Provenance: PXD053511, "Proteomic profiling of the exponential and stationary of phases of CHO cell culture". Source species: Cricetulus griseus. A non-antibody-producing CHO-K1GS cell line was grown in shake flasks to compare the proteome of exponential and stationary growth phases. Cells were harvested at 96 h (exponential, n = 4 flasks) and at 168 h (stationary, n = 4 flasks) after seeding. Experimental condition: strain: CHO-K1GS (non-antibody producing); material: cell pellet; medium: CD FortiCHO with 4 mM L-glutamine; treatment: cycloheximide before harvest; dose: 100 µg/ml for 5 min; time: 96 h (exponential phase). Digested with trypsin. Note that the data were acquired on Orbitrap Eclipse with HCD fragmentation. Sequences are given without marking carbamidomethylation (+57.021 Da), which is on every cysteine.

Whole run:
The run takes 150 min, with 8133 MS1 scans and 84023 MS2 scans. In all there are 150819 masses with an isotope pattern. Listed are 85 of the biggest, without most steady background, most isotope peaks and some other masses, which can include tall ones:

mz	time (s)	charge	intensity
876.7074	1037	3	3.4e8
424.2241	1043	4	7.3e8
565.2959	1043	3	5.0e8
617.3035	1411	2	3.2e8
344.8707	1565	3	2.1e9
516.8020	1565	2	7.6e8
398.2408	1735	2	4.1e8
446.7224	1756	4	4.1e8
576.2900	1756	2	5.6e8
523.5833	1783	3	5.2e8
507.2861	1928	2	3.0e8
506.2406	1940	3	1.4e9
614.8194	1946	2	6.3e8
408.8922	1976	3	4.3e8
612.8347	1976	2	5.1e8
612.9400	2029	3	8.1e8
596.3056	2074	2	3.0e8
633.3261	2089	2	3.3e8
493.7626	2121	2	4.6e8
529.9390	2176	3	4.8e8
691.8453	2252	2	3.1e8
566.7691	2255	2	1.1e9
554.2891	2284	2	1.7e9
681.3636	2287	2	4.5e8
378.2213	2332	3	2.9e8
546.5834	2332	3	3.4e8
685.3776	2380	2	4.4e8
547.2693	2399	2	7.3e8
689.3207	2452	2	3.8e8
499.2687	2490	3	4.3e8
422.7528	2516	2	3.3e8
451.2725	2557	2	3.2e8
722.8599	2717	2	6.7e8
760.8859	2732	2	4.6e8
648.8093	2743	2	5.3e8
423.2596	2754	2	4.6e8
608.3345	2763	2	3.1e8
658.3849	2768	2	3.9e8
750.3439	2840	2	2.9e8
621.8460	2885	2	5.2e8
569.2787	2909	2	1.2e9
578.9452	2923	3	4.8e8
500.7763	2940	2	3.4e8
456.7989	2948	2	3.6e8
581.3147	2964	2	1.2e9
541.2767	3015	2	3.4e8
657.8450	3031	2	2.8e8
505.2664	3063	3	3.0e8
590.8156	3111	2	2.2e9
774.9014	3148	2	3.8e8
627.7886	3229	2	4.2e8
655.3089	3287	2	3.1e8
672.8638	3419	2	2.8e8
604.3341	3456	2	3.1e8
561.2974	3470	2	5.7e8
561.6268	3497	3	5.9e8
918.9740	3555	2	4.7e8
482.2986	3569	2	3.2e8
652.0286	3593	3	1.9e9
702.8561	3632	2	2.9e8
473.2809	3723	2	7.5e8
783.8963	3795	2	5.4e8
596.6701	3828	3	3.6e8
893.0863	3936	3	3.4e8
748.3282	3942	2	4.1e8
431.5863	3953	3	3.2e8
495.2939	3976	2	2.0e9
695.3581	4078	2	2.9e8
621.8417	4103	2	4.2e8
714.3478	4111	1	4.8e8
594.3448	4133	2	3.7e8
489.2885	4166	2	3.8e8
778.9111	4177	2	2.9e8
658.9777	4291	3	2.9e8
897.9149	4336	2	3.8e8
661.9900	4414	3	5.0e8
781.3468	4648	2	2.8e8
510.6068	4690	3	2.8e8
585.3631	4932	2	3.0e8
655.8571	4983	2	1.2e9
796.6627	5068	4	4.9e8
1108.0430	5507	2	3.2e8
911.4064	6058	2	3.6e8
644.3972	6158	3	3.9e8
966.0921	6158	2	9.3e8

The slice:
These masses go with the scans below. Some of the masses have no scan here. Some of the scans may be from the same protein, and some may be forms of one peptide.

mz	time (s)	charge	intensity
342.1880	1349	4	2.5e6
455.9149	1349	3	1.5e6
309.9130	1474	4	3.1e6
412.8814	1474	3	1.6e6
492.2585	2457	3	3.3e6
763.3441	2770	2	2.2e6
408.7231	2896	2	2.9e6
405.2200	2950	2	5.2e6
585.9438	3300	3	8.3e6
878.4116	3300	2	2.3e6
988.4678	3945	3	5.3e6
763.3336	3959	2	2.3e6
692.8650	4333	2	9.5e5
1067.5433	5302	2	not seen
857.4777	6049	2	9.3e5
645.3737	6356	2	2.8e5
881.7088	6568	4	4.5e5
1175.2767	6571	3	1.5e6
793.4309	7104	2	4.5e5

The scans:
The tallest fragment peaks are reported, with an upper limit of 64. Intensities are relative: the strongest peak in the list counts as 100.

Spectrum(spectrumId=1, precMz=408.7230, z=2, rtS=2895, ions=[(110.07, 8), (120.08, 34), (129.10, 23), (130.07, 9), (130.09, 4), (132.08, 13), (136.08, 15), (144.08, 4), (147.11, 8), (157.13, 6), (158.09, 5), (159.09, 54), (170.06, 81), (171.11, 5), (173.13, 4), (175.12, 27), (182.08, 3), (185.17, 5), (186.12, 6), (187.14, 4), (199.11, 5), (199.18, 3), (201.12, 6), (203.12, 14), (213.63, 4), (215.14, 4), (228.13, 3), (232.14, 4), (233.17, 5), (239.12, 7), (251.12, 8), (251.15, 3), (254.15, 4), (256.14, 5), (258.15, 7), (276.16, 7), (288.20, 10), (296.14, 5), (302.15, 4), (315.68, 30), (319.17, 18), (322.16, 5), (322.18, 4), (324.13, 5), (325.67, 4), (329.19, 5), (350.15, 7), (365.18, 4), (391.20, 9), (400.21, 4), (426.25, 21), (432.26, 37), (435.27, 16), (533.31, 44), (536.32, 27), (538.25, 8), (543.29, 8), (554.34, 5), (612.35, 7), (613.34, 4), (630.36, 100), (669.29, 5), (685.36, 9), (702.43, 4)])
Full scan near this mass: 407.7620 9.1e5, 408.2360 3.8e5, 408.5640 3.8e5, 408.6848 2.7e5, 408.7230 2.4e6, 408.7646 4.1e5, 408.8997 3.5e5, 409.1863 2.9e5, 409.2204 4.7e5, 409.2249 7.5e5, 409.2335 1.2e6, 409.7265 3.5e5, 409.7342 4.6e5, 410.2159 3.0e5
Best match: WPTLSGR
Reliability: 0.99
Identified fragments: {"y1+ +R": 175.12, "y2+ +G": 232.14, "y3+ +S": 319.17, "y4+ +L": 432.26, "y5+ +T": 533.31, "y6+ +P": 630.36, "y6++": 315.68, "y1-NH3+": 158.09, "y3-NH3+": 302.15, "y6-H2O+": 612.35, "y6-NH3+": 613.34, "a2+": 256.14, "p-NH3++": 400.21, "int. PT-CO": 171.11, "int. LS-CO": 173.13, "int. TL-CO": 187.14, "int. PT": 199.11, "int. LS": 201.12, "int. TL": 215.14, "int. LSG": 258.15, "Imm-W": 159.09}

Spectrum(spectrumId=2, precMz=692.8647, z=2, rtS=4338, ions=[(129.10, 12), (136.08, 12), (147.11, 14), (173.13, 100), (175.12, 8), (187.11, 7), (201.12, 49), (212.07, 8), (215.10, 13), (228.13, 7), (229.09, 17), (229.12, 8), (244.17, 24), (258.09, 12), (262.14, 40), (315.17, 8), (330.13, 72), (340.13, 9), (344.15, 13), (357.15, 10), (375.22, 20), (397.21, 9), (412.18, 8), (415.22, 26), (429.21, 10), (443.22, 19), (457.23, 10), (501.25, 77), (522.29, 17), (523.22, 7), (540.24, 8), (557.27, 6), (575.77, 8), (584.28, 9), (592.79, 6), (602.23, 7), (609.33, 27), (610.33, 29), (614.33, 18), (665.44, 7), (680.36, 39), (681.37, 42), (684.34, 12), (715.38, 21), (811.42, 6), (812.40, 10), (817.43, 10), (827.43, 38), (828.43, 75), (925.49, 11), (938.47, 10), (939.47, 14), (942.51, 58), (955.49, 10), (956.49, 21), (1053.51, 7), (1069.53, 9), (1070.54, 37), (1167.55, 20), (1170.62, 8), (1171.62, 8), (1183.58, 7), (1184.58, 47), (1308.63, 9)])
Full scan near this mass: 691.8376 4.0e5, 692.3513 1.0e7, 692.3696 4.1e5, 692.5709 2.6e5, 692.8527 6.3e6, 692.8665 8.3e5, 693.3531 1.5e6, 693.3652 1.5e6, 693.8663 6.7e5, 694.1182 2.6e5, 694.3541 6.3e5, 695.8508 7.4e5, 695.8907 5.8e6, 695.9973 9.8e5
Best match: VDDILNTLPCPK
Reliability: 0.99
Identified fragments: {"y1+ +K": 147.11, "y2+ +P": 244.17, "y4+ +PC": 501.25, "y5+ +L": 614.33, "y6+ +T": 715.38, "y7++ +N": 415.22, "y8+ +L": 942.51, "y10+ +DI": 1170.62, "b2+ +VD": 215.10, "b3+ +D": 330.13, "b4+ +I": 443.22, "y1-H2O+": 129.10, "y7-H2O+": 811.42, "y7-NH3+": 812.40, "y8-NH3+": 925.49, "a2+": 187.11, "int. DDI": 344.15, "int. DDIL": 457.23, "y10+ isotope": 1171.62}

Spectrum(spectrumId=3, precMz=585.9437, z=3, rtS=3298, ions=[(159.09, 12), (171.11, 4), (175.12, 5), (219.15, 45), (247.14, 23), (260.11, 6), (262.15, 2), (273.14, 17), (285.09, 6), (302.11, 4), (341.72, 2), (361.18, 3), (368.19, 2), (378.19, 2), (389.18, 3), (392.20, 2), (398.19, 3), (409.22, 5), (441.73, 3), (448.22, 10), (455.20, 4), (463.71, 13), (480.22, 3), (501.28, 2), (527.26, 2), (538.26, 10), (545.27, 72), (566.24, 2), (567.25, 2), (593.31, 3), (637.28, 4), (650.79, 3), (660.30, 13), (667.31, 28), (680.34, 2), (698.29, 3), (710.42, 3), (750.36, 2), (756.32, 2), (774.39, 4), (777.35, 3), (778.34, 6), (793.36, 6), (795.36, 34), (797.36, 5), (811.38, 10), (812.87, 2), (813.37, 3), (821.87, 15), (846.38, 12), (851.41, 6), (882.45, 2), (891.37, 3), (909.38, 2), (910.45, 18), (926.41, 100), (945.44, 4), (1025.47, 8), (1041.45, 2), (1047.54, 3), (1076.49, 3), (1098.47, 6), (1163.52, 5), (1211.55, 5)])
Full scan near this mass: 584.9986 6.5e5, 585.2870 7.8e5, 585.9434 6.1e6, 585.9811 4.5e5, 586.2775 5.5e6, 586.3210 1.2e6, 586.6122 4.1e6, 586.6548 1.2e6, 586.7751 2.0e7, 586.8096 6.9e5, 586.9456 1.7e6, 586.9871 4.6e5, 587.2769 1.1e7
Best match: LGGEVHSMVWDPSGER
Reliability: 0.99
Identified fragments: {"y1+ +R": 175.12, "y3+ +GE": 361.18, "y4+ +S": 448.22, "y5+ +P": 545.27, "y5++": 273.14, "y6+ +D": 660.30, "y7+ +W": 846.38, "y8+ +V": 945.44, "y9+ +M": 1076.49, "y10+ +S": 1163.52, "y11++ +H": 650.79, "y14++ +GEV": 793.36, "y15++ +G": 821.87, "b2+ +LG": 171.11, "b6+": 593.31, "b7+ +S": 680.34, "b8+ +M": 811.38, "b9+ +V": 910.45, "b11+ +WD": 1211.55, "y5-H2O+": 527.26, "y15-H2O++": 812.87, "a9+": 882.45, "Imm-W": 159.09, "y15-H2O++ isotope": 813.37}
Likely co-fragmented peptide: FVMQEEFSR, charge 2, m/z 586.78; its peaks: b2+ 247.14, y2+ 262.15, b3+ 378.19, y3+ 409.22, y4+ 538.26, y5+ 667.31, y6+ 795.36, y7+ 926.41, y8+ 1025.47

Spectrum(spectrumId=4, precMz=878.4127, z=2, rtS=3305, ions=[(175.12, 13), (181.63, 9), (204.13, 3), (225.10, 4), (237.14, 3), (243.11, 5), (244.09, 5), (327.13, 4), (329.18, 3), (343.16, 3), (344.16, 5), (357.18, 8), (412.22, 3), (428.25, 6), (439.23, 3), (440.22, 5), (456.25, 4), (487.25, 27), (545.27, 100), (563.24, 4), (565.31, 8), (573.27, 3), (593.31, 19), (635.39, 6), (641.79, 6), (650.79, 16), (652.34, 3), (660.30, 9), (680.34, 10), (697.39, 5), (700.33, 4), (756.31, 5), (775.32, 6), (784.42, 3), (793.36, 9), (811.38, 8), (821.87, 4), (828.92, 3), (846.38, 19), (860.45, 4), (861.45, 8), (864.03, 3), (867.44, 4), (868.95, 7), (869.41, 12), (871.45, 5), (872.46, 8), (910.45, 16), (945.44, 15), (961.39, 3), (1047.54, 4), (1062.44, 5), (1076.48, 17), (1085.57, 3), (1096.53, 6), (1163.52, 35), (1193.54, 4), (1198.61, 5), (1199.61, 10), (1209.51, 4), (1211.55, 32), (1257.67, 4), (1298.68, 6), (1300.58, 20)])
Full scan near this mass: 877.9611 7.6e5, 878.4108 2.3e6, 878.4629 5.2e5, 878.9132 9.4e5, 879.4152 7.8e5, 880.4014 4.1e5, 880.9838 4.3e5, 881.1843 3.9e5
The same neutral mass as scan 3, in a different charge state and at about the same time. Recurring here: that scan's y6+, y7+, y8+, y9+, y10+, y11++, y14++ and y15++.
Best match: LGGEVHSMVWDPSGER
Reliability: 0.99
Identified fragments: {"y1+ +R": 175.12, "y5+": 545.27, "y6+ +D": 660.30, "y7+ +W": 846.38, "y8+ +V": 945.44, "y9+ +M": 1076.48, "y10+ +S": 1163.52, "y11+ +H": 1300.58, "y11++": 650.79, "y12++ +V": 700.33, "y14++ +GE": 793.36, "y15++ +G": 821.87, "b4+": 357.18, "b5+ +V": 456.25, "b6+ +H": 593.31, "b7+ +S": 680.34, "b8+ +M": 811.38, "b9+ +V": 910.45, "b10+ +W": 1096.53, "b11+ +D": 1211.55, "y3-NH3+": 344.16, "y11-H2O++": 641.79, "b11-H2O+": 1193.54, "a4+": 329.18, "a5+": 428.25, "a6+": 565.31, "a7+": 652.34, "p-H2O++": 869.41, "int. HS": 225.10, "int. VH": 237.14, "int. GGE": 244.09, "int. GGEV": 343.16}

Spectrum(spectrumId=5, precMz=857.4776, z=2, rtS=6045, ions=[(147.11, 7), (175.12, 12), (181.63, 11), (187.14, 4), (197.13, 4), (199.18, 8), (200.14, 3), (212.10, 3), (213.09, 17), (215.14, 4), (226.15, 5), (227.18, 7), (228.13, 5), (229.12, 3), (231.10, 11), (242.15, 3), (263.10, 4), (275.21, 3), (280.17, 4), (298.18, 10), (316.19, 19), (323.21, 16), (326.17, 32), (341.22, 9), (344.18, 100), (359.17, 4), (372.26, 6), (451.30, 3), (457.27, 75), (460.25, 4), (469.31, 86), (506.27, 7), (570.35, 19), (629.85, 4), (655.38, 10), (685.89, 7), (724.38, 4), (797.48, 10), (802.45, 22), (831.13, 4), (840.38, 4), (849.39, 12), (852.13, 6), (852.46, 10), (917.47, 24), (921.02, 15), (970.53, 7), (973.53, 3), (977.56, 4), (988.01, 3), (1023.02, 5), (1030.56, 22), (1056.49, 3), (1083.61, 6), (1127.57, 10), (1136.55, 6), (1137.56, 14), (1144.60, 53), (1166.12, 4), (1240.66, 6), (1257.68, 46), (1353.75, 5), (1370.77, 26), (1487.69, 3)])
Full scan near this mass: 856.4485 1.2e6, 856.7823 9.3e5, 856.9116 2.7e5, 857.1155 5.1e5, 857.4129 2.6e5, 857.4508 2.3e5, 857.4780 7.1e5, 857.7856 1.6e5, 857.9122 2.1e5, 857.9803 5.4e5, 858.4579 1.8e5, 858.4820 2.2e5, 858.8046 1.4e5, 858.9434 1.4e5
Best match: [+42.0106]-STILLNLDFGEPPKK
Reliability: 0.99
Identified fragments: {"y1+ +K": 147.11, "y2+ +K": 275.21, "y3+ +P": 372.26, "y4+ +P": 469.31, "y6+ +GE": 655.38, "y7+ +F": 802.45, "y8+ +D": 917.47, "y9+ +L": 1030.56, "y10+ +N": 1144.60, "y11+ +L": 1257.68, "y12+ +L": 1370.77, "y12++": 685.89, "b2+ +[+42.0106]-ST": 231.10, "b3+ +I": 344.18, "b4+ +L": 457.27, "b5+ +L": 570.35, "b7+ +NL": 797.48, "y4-H2O+": 451.30, "y10-NH3+": 1127.57, "y11-NH3+": 1240.66, "y12-NH3+": 1353.75, "b2-H2O+": 213.09, "b3-H2O+": 326.17, "a3+": 316.19, "int. TI-CO": 187.14, "int. TI-H2O": 197.13, "int. IL-CO": 199.18, "int. LN-CO": 200.14, "int. TI": 215.14, "int. PK": 226.15, "int. IL": 227.18, "int. LN": 228.13, "int. LD": 229.12, "int. DF": 263.10, "int. PPK": 323.21, "int. LLN": 341.22}

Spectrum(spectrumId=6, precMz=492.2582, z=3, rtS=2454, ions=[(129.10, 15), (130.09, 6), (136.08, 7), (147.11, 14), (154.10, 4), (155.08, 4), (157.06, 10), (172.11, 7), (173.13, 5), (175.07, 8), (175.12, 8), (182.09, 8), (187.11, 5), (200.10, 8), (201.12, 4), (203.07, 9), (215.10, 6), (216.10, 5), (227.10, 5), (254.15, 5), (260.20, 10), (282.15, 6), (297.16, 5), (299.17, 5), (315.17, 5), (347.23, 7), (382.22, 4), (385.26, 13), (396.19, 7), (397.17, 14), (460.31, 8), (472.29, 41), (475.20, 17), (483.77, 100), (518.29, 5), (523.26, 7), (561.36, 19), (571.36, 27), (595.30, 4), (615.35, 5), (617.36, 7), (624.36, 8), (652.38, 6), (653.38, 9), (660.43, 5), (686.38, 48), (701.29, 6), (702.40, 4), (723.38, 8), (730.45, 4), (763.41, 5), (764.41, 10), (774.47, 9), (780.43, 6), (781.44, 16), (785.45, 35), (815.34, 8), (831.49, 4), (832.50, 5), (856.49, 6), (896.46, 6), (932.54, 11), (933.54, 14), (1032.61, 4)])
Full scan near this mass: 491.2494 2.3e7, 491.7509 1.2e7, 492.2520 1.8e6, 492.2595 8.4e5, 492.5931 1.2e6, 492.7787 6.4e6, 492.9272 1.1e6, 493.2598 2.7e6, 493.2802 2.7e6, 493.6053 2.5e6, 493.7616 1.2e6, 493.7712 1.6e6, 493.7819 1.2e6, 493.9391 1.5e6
Best match: KADCPENVTLSLK
Reliability: 0.99
Identified fragments: {"y1+ +K": 147.11, "y2+ +L": 260.20, "y3+ +S": 347.23, "y4+ +L": 460.31, "y5+ +T": 561.36, "y6+ +V": 660.43, "y7+ +N": 774.47, "b3+ +KAD": 315.17, "b4+ +C": 475.20, "b6+ +PE": 701.29, "b7+ +N": 815.34, "y1-H2O+": 129.10, "y1-NH3+": 130.09, "b3-H2O+": 297.16}
Likely co-fragmented peptide: AGVNTVTTLVENKK, charge 3, m/z 491.95; its peaks: y4+ 518.29, y5+ 617.36, y6+ 730.45, y7+ 831.49, y8+ 932.54

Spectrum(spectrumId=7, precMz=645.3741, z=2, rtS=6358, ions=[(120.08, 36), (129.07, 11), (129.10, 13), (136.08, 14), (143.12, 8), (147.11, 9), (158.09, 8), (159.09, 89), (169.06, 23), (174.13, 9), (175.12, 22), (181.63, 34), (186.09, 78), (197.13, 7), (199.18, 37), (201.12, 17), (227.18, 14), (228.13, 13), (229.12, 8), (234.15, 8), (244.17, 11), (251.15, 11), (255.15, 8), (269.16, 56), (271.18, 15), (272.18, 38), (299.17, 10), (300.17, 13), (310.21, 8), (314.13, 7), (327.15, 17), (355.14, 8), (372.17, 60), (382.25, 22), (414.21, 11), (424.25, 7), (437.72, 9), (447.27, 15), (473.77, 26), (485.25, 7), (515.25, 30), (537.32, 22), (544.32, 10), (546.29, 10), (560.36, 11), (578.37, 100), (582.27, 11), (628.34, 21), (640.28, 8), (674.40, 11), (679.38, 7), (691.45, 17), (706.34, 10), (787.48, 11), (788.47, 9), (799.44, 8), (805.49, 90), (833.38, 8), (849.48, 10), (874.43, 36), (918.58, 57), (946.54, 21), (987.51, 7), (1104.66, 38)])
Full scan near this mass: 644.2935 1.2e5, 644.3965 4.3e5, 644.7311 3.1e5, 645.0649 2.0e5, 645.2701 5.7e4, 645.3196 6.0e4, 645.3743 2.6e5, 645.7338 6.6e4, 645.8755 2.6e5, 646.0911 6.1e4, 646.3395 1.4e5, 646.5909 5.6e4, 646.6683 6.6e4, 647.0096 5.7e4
Best match: GQWINLPVLHL
Reliability: 0.99
Identified fragments: {"y2+ +HL": 269.16, "y3+ +L": 382.25, "y5+ +PV": 578.37, "y6+ +L": 691.45, "y7+ +N": 805.49, "y8+ +I": 918.58, "y9+ +W": 1104.66, "b2+ +GQ": 186.09, "b3+ +W": 372.17, "b4+ +I": 485.25, "y2-H2O+": 251.15, "y7-NH3+": 788.47, "y9-NH3++": 544.32, "b2-NH3+": 169.06, "b3-NH3+": 355.14, "b5-NH3+": 582.27, "a2+": 158.09, "int. PV": 197.13, "int. IN": 228.13, "int. WI-CO": 272.18, "int. WI": 300.17, "int. LPV": 310.21, "int. WIN": 414.21, "int. NLPV": 424.25, "int. PVLH": 447.27, "Imm-W": 159.09}

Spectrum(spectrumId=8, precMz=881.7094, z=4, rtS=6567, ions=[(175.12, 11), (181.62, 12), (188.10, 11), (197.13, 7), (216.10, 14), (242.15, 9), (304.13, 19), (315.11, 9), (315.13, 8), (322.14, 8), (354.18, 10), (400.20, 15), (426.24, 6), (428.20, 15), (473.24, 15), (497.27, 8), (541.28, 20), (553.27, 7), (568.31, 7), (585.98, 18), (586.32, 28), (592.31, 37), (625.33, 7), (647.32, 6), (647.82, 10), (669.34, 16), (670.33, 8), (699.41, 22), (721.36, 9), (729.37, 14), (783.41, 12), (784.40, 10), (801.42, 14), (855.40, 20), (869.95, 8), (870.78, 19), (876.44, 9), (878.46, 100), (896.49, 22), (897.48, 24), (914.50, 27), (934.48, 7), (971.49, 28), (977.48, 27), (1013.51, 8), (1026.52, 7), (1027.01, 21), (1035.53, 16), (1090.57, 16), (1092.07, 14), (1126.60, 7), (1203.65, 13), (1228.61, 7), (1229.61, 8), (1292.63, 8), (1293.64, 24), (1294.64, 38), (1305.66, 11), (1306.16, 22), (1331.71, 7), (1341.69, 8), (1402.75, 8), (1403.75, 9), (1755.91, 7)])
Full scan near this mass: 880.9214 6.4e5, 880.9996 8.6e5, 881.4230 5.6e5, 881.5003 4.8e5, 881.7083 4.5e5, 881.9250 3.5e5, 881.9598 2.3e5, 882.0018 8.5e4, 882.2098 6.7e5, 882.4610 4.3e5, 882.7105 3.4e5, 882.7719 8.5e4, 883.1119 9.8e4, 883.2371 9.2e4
Best match: NTPVFELLPCGIIQGEPGAQAQLITFHPSFNK
Reliability: 0.99
Identified fragments: {"y5+": 592.31, "y6+ +H": 729.37, "y7+ +F": 876.44, "y8+ +T": 977.48, "y9+ +I": 1090.57, "y10+ +L": 1203.65, "y11+ +Q": 1331.71, "y12+ +A": 1402.75, "y16+": 1755.91, "y16++": 878.46, "y16+++": 585.98, "y18++ +GE": 971.49, "y19++ +Q": 1035.53, "y20++ +I": 1092.07, "y24++": 1305.66, "y24+++": 870.78, "b2+ +NT": 216.10, "b7+": 801.42, "b8+ +L": 914.50, "b11+ +PCG": 1228.61, "b12+ +I": 1341.69, "y16-NH3++": 869.95, "y17-NH3++": 934.48, "y19-H2O++": 1026.52, "y19-NH3++": 1027.01, "b5-H2O+": 541.28, "b7-H2O+": 783.41, "b8-H2O+": 896.49, "b8-NH3+": 897.48, "a2+": 188.10, "int. PV": 197.13, "int. IQ": 242.15, "int. PCG": 315.11, "int. QGE": 315.13, "int. PGAQ": 354.18, "int. LPCG": 428.20, "int. PVFE": 473.24, "int. PGAQAQ": 553.27, "int. PCGIIQ": 669.34, "int. PVFELL": 699.41, "b11+ isotope": 1229.61, "y24++ isotope": 1306.16, "y12+ isotope": 1403.75}

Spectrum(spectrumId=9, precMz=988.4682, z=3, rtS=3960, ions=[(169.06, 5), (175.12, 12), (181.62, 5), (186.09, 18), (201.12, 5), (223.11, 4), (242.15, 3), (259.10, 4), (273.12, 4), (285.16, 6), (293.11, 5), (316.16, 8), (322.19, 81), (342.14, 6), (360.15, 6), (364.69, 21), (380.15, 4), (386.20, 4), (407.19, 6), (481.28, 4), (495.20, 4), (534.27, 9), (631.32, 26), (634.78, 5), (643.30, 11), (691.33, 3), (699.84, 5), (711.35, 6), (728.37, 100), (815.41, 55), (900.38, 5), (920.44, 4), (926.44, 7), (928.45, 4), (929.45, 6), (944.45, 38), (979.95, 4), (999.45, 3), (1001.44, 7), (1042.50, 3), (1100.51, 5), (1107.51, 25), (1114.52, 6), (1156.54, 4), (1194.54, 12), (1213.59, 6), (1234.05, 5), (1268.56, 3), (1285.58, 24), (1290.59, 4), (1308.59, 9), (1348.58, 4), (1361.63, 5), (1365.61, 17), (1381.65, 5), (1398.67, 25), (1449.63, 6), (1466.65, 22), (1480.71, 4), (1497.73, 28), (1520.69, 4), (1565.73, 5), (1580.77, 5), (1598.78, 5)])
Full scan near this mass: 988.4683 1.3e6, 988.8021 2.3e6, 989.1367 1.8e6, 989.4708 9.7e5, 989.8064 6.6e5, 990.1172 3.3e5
Best match: GQVTLYEHNNELVTGNSYESPPPDFR
Reliability: 0.99
Identified fragments: {"y1+ +R": 175.12, "y2+ +F": 322.19, "y4+ +PD": 534.27, "y5+ +P": 631.32, "y5++": 316.16, "y6+ +P": 728.37, "y6++": 364.69, "y7+ +S": 815.41, "y8+ +E": 944.45, "y9+ +Y": 1107.51, "y10+ +S": 1194.54, "y11+ +N": 1308.59, "y12+ +G": 1365.61, "y13+ +T": 1466.65, "y14+ +V": 1565.73, "b2+ +GQ": 186.09, "b3+ +V": 285.16, "b4+ +T": 386.20, "b8+": 928.45, "b9+ +N": 1042.50, "b10+ +N": 1156.54, "b11+ +E": 1285.58, "b11++": 643.30, "b12+ +L": 1398.67, "b12++": 699.84, "b13+ +V": 1497.73, "b14+ +T": 1598.78, "y6-NH3+": 711.35, "y8-H2O+": 926.44, "y12-NH3+": 1348.58, "y13-NH3+": 1449.63, "b2-NH3+": 169.06, "b5-H2O+": 481.28, "b11-NH3+": 1268.56, "b11-NH3++": 634.78, "b12-NH3+": 1381.65, "b12-NH3++": 691.33, "b13-NH3+": 1480.71, "b14-H2O+": 1580.77, "b17-NH3++": 920.44, "int. VT": 201.12, "int. GNS": 259.10, "int. TGN": 273.12, "int. YE": 293.11, "int. TGNS": 360.15, "int. SYE": 380.15, "int. PPPD": 407.19, "int. EHNN": 495.20}

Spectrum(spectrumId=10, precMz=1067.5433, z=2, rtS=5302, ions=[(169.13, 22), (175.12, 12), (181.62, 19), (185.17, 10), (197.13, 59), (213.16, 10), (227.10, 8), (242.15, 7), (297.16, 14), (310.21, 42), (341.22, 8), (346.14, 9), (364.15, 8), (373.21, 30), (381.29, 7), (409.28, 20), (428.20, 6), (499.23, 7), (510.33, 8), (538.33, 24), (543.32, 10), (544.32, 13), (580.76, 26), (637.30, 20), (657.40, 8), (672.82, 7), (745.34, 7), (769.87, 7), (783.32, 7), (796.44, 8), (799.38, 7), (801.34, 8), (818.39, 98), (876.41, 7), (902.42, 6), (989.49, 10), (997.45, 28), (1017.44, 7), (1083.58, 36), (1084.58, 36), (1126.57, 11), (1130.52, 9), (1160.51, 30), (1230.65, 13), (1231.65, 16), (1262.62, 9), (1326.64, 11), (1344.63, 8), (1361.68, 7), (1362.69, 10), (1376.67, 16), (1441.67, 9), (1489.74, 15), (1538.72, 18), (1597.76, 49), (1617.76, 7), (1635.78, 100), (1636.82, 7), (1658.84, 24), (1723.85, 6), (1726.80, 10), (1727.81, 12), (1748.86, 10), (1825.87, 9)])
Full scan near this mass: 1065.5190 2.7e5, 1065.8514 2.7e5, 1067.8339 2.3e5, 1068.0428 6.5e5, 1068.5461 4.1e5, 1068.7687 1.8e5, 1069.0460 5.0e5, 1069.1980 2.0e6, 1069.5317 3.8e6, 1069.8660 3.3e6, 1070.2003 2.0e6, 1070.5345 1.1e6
Best match: FSELPAQMFPAGATPAEITR
Reliability: 0.90
Identified fragments: {"y1+ +R": 175.12, "y11+": 1083.58, "y12+ +F": 1230.65, "y13+ +M": 1361.68, "y14+ +Q": 1489.74, "b3+ +FSE": 364.15, "b3-H2O+": 346.14, "b10-H2O+": 1130.52, "b17-H2O+": 1727.81, "y11+ isotope": 1084.58, "y12+ isotope": 1231.65, "y13+ isotope": 1362.69}

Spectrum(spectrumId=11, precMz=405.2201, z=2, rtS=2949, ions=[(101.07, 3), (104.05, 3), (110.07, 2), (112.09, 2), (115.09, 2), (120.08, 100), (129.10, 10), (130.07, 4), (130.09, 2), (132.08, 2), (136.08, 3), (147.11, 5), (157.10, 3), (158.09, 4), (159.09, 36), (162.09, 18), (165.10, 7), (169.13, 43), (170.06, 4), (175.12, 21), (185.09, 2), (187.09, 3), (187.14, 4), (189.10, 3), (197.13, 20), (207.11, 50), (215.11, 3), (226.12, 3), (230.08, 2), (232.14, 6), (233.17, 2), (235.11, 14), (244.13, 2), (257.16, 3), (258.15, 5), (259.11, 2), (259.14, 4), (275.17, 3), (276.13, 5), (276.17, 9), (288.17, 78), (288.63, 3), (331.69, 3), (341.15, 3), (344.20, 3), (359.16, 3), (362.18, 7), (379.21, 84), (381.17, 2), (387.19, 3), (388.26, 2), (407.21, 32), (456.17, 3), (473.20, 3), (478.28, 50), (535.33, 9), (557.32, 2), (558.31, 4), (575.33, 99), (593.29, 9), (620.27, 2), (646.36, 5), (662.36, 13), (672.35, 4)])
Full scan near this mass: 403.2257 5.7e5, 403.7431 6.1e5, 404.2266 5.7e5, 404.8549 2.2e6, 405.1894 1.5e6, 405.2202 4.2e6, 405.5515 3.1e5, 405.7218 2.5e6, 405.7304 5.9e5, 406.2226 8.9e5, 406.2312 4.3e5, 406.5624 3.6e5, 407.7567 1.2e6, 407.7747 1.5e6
Best match: FSPVFGR
Reliability: 0.99
Identified fragments: {"y1+ +R": 175.12, "y2+ +G": 232.14, "y3+ +F": 379.21, "y4+ +V": 478.28, "y5+ +P": 575.33, "y5++": 288.17, "y6+ +S": 662.36, "y6++": 331.69, "b2+ +FS": 235.11, "y1-NH3+": 158.09, "y2-NH3+": 215.11, "y3-NH3+": 362.18, "y5-NH3+": 558.31, "a2+": 207.11, "int. SP-CO": 157.10, "int. PV-CO": 169.13, "int. SP": 185.09, "int. PV": 197.13, "int. PVF": 344.20, "Imm-R-NH3": 112.09, "Imm-F": 120.08}
Likely co-fragmented peptide: DKDNFWMTR, charge 3, m/z 404.85; its peaks: b2+ 244.13, y2+ 276.17, b3+ 359.16, y3+ 407.21, b4+ 473.20, y4+ 593.29, b5+ 620.27

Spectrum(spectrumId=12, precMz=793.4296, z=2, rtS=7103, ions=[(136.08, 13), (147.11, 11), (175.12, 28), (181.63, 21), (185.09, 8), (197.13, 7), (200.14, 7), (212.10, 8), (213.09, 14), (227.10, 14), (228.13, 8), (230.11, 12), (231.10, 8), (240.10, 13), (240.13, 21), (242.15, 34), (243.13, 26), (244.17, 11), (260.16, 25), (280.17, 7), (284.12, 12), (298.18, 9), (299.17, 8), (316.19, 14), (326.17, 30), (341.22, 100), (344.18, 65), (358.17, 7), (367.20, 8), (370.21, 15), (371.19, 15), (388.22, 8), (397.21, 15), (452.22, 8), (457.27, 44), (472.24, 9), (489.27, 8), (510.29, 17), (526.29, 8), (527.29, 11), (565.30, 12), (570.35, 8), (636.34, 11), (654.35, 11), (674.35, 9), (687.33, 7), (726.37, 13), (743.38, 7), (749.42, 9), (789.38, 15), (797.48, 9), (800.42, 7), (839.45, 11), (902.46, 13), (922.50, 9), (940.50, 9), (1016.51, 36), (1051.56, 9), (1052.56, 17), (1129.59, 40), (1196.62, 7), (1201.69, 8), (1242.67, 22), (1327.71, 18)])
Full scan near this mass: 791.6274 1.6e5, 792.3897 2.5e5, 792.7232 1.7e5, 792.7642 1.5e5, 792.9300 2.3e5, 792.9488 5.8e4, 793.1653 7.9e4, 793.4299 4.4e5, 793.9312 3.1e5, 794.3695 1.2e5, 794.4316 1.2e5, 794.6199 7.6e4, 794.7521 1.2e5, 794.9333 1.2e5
Relative to scan 5, the neutral mass is about 128.10 Da lighter. Recurring here: that scan's b2+, b3+, b4+, b5+, b7+ and y1+. Shifted by that mass: that scan's y3+ to 244.17 (y2+ here), y4+ to 341.22 (y3+ here), y6+ to 527.29 (y5+ here), y7+ to 674.35 (y6+ here), y8+ to 789.38 (y7+ here).
Best match: [+42.0106]-STILLNLDFGEPPK
Reliability: 0.99
Identified fragments: {"y1+ +K": 147.11, "y2+ +P": 244.17, "y3+ +P": 341.22, "y5+ +GE": 527.29, "y6+ +F": 674.35, "y7+ +D": 789.38, "y8+ +L": 902.46, "y9+ +N": 1016.51, "y10+ +L": 1129.59, "y10++": 565.30, "y11+ +L": 1242.67, "b2+ +[+42.0106]-ST": 231.10, "b3+ +I": 344.18, "b4+ +L": 457.27, "b5+ +L": 570.35, "b7+ +NL": 797.48, "b2-H2O+": 213.09, "b3-H2O+": 326.17, "a3+": 316.19, "int. LN-CO": 200.14, "int. EP": 227.10, "int. LN": 228.13, "int. GEP": 284.12}

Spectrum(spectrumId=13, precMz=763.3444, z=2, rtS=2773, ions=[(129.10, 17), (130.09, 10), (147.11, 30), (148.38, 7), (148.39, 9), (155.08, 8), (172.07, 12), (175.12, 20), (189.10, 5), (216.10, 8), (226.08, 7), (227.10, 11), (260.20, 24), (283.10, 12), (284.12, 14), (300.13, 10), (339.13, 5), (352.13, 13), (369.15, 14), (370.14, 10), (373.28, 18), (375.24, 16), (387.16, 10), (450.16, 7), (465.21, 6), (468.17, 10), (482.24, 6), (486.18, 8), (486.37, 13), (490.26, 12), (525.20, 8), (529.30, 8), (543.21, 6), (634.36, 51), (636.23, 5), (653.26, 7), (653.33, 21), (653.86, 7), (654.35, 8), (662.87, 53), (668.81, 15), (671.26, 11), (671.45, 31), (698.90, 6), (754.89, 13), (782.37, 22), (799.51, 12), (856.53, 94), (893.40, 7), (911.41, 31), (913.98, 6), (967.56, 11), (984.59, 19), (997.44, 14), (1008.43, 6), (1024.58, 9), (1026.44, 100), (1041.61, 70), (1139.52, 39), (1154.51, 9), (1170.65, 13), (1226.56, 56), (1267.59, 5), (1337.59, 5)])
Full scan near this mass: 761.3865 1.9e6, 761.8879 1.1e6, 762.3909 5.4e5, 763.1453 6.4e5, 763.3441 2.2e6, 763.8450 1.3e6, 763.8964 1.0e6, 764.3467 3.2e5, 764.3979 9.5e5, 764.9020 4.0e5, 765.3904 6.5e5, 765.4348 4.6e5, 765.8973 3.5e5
Best match: GNQSIDEEYDSIR
Reliability: 0.99
Identified fragments: {"y1+ +R": 175.12, "y3+ +SI": 375.24, "y4+ +D": 490.26, "y5+ +Y": 653.33, "y6+ +E": 782.37, "y7+ +E": 911.41, "y8+ +D": 1026.44, "y9+ +I": 1139.52, "y10+ +S": 1226.56, "b2+ +GN": 172.07, "b3+ +Q": 300.13, "b4+ +S": 387.16, "y7-H2O+": 893.40, "y8-H2O+": 1008.43, "y11-NH3+": 1337.59, "y11-H2O++": 668.81, "b3-NH3+": 283.10, "b4-H2O+": 369.15, "b4-NH3+": 370.14, "b5-H2O+": 482.24}
Likely co-fragmented peptide: SDGPEGQGQGQLLIK, charge 2, m/z 763.90; its peaks: y1+ 147.11, y2+ 260.20, y3+ 373.28, b5+ 486.18, y4+ 486.37, b6+ 543.21, b7+ 671.26, y6+ 671.45, y7+ 799.51, y8+ 856.53, y9+ 984.59, y10+ 1041.61, b12+ 1154.51, y11+ 1170.65, b13+ 1267.59

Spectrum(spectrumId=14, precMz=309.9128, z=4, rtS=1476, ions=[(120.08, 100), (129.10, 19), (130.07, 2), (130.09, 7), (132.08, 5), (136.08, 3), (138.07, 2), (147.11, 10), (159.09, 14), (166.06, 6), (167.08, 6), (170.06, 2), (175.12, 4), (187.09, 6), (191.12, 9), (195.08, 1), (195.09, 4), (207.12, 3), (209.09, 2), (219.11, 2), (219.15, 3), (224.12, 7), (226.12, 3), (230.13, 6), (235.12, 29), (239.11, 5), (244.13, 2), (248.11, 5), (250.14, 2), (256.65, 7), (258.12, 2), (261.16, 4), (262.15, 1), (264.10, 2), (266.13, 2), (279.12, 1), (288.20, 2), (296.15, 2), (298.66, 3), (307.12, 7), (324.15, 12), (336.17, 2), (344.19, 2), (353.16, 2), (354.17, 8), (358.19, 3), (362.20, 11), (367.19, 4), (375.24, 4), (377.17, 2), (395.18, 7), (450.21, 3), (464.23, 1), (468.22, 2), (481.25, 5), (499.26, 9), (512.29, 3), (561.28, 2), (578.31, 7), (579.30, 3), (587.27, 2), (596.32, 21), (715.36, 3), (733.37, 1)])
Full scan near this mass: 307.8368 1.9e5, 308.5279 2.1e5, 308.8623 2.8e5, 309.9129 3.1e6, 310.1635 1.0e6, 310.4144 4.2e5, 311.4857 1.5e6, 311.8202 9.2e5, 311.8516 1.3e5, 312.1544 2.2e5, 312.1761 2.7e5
Best match: VFAWHPHTNK
Reliability: 0.99
Identified fragments: {"y1+ +K": 147.11, "y2+ +N": 261.16, "y3+ +T": 362.20, "y4+ +H": 499.26, "y4++": 250.14, "y5+ +P": 596.32, "y5++": 298.66, "y6+ +H": 733.37, "y6++": 367.19, "y1-H2O+": 129.10, "y1-NH3+": 130.09, "y2-NH3+": 244.13, "y3-H2O+": 344.19, "y4-H2O+": 481.25, "y5-H2O+": 578.31, "y6-H2O+": 715.36, "y6-H2O++": 358.19, "a2+": 219.15, "int. FA-CO": 191.12, "int. HP-CO": 207.12, "int. FA": 219.11, "int. AW-CO": 230.13, "int. HP": 235.12, "int. HT": 239.11, "int. AW": 258.12, "int. WH-CO": 296.15, "int. WH": 324.15, "int. PHT": 336.17, "int. HTN": 353.16, "int. AWH": 395.18, "int. PHTN": 450.21, "Imm-F": 120.08, "Imm-W": 159.09}

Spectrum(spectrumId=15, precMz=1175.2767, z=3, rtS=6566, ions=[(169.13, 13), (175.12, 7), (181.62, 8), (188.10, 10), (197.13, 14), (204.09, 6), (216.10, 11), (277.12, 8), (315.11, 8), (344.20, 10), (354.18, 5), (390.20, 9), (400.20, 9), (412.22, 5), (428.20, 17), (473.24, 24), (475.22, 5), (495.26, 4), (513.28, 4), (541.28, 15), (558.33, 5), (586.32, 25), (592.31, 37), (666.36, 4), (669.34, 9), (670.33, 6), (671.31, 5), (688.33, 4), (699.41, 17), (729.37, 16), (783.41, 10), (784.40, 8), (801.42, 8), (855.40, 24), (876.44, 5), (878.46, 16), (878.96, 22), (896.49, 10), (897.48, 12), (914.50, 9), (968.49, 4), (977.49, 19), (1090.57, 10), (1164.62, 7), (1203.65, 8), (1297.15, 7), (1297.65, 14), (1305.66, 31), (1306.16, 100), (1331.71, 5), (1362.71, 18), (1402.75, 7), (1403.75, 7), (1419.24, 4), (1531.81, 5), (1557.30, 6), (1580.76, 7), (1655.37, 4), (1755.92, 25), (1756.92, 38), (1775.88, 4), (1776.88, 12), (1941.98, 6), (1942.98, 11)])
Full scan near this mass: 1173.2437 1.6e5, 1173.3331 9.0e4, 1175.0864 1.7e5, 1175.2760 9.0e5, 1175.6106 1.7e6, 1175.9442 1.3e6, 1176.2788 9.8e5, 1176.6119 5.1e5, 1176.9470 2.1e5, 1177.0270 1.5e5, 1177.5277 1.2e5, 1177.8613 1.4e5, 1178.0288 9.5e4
The same neutral mass as scan 8, in a different charge state and at about the same time. Recurring here: scan 8's y8+, y9+, y10+, y11+, y12+, y16+, y16++ and y24++.
Best match: NTPVFELLPCGIIQGEPGAQAQLITFHPSFNK
Reliability: 0.99
Identified fragments: {"y4+": 495.26, "y5+ +P": 592.31, "y6+ +H": 729.37, "y7+ +F": 876.44, "y8+ +T": 977.49, "y9+ +I": 1090.57, "y10+ +L": 1203.65, "y11+ +Q": 1331.71, "y11++": 666.36, "y12+ +A": 1402.75, "y16+": 1755.92, "y16++": 878.46, "y18+ +GE": 1941.98, "y24++": 1305.66, "b2+ +NT": 216.10, "b4+ +PV": 412.22, "b6+ +FE": 688.33, "b7+ +L": 801.42, "b8+ +L": 914.50, "y24-NH3++": 1297.15, "b5-H2O+": 541.28, "b7-H2O+": 783.41, "b8-H2O+": 896.49, "b8-NH3+": 897.48, "a2+": 188.10, "int. PCG": 315.11, "int. PVF": 344.20, "int. PGAQ": 354.18, "int. FEL": 390.20, "int. LPCG": 428.20, "int. PVFE": 473.24, "int. PVFEL": 586.32, "int. PCGIIQ": 669.34, "int. PVFELL": 699.41, "y16++ isotope": 878.96, "y24-NH3++ isotope": 1297.65, "y12+ isotope": 1403.75, "y16+ isotope": 1756.92, "y18+ isotope": 1942.98}

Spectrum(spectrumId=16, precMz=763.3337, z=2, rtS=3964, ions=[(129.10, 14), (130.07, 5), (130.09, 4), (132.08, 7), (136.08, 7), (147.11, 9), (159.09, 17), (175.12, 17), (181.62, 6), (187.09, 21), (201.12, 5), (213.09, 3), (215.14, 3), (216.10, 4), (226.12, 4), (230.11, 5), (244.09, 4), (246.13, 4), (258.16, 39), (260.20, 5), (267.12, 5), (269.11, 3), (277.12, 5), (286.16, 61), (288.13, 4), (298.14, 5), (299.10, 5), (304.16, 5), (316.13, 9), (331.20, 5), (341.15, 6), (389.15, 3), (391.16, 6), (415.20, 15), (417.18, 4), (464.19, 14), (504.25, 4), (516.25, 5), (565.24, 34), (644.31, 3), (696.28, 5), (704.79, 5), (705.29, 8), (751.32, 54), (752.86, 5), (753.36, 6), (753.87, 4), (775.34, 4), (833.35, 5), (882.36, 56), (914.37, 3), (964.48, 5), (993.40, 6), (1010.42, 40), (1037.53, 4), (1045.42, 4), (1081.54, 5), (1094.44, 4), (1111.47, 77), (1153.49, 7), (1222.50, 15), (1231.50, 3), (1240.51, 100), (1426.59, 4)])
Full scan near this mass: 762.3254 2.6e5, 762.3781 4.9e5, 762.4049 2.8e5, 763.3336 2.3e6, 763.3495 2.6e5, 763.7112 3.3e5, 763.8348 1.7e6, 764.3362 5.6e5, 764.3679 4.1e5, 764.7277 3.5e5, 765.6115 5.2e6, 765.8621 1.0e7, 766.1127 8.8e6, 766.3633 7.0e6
Best match: VWETQMWTCER
Reliability: 0.99
Identified fragments: {"y1+ +R": 175.12, "y2+ +E": 304.16, "y3+ +C": 464.19, "y4+ +T": 565.24, "y5+ +W": 751.32, "y6+ +M": 882.36, "y7+ +Q": 1010.42, "y8+ +T": 1111.47, "y9+ +E": 1240.51, "y10+ +W": 1426.59, "b2+ +VW": 286.16, "b3+ +E": 415.20, "b4+ +T": 516.25, "b5+ +Q": 644.31, "b6+ +M": 775.34, "b9+ +WTC": 1222.50, "y7-NH3+": 993.40, "y8-NH3+": 1094.44, "y10-H2O++": 704.79, "y10-NH3++": 705.29, "a2+": 258.16, "int. TQ": 230.11, "int. WT": 288.13, "int. WE": 316.13, "int. WET": 417.18, "Imm-W": 159.09}

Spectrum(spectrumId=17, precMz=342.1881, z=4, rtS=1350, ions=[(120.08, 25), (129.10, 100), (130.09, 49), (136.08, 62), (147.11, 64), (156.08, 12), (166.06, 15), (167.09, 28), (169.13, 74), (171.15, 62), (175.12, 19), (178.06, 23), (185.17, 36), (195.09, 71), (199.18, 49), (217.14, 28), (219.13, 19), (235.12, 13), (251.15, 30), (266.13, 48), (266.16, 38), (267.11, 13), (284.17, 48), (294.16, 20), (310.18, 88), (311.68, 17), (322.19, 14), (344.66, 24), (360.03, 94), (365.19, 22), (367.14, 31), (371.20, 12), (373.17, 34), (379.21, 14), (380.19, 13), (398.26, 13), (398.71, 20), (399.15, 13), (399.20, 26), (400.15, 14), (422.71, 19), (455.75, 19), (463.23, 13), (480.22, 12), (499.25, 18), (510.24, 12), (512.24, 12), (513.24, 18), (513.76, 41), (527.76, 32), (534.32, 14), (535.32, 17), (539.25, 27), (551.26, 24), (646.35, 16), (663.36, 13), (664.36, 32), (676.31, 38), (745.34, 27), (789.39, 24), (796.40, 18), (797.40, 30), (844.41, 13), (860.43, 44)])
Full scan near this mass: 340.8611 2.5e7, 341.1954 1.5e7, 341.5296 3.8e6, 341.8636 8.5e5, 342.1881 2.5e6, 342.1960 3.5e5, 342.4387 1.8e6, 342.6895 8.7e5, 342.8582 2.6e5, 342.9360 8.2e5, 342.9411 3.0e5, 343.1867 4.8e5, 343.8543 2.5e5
Best match: IVVGHAIHNDYK
Reliability: 0.99
Identified fragments: {"y1+ +K": 147.11, "y2+ +Y": 310.18, "y4+ +ND": 539.25, "y5+ +H": 676.31, "y6+ +I": 789.39, "y7+ +A": 860.43, "y8++ +H": 499.25, "y9++ +G": 527.76, "y1-H2O+": 129.10, "y1-NH3+": 130.09, "a2+": 185.17, "int. GHA": 266.13, "int. VGH": 294.16, "int. HAI": 322.19, "int. IHN": 365.19, "int. HND": 367.14, "int. GHAI": 379.21, "int. IHND": 480.22, "Imm-Y": 136.08}

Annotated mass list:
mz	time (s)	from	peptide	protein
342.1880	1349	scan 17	IVVGHAIHNDYK	Isg20l2
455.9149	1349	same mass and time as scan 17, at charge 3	IVVGHAIHNDYK	Isg20l2
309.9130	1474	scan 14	VFAWHPHTNK	Aaas
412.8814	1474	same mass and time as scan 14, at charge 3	VFAWHPHTNK	Aaas
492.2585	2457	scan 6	KADCPENVTLSLK	Isg20l2
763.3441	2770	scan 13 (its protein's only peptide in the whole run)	GNQSIDEEYDSIR	Proton myo-inositol cotransporter (A0A061IIP9) (rests on one peptide)
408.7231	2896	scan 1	WPTLSGR	Aaas
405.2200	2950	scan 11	FSPVFGR	Aaas
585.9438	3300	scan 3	LGGEVHSMVWDPSGER	Aaas
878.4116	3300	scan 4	LGGEVHSMVWDPSGER	Aaas
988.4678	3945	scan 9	GQVTLYEHNNELVTGNSYESPPPDFR	Aaas
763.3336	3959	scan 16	VWETQMWTCER	Aaas
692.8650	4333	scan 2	VDDILNTLPCPK	Isg20l2
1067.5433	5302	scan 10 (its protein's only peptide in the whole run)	FSELPAQMFPAGATPAEITR	Aar2 (rests on one peptide)
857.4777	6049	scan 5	[+42.0106]-STILLNLDFGEPPKK	Isg20l2
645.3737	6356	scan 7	GQWINLPVLHL	Aaas
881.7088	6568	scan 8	NTPVFELLPCGIIQGEPGAQAQLITFHPSFNK	Aaas
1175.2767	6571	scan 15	NTPVFELLPCGIIQGEPGAQAQLITFHPSFNK	Aaas
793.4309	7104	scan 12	[+42.0106]-STILLNLDFGEPPK	Isg20l2

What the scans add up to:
- Scans 1, 3, 4, 7, 8, 9, 11, 14, 15 and 16: 8 peptides of Aladin (Aaas, G3HV48). These scans cover residues 14-50, 156-165, 313-330, 395-410, 435-466 and 494-500 of its 546 residues.
- Scans 2, 5, 6, 12 and 17: 5 peptides of Interferon-stimulated 20 kDa exonuclease-like 2 (Isg20l2, G3HG73). These scans cover residues 2-16, 66-77, 295-306 and 329-341 of its 390 residues.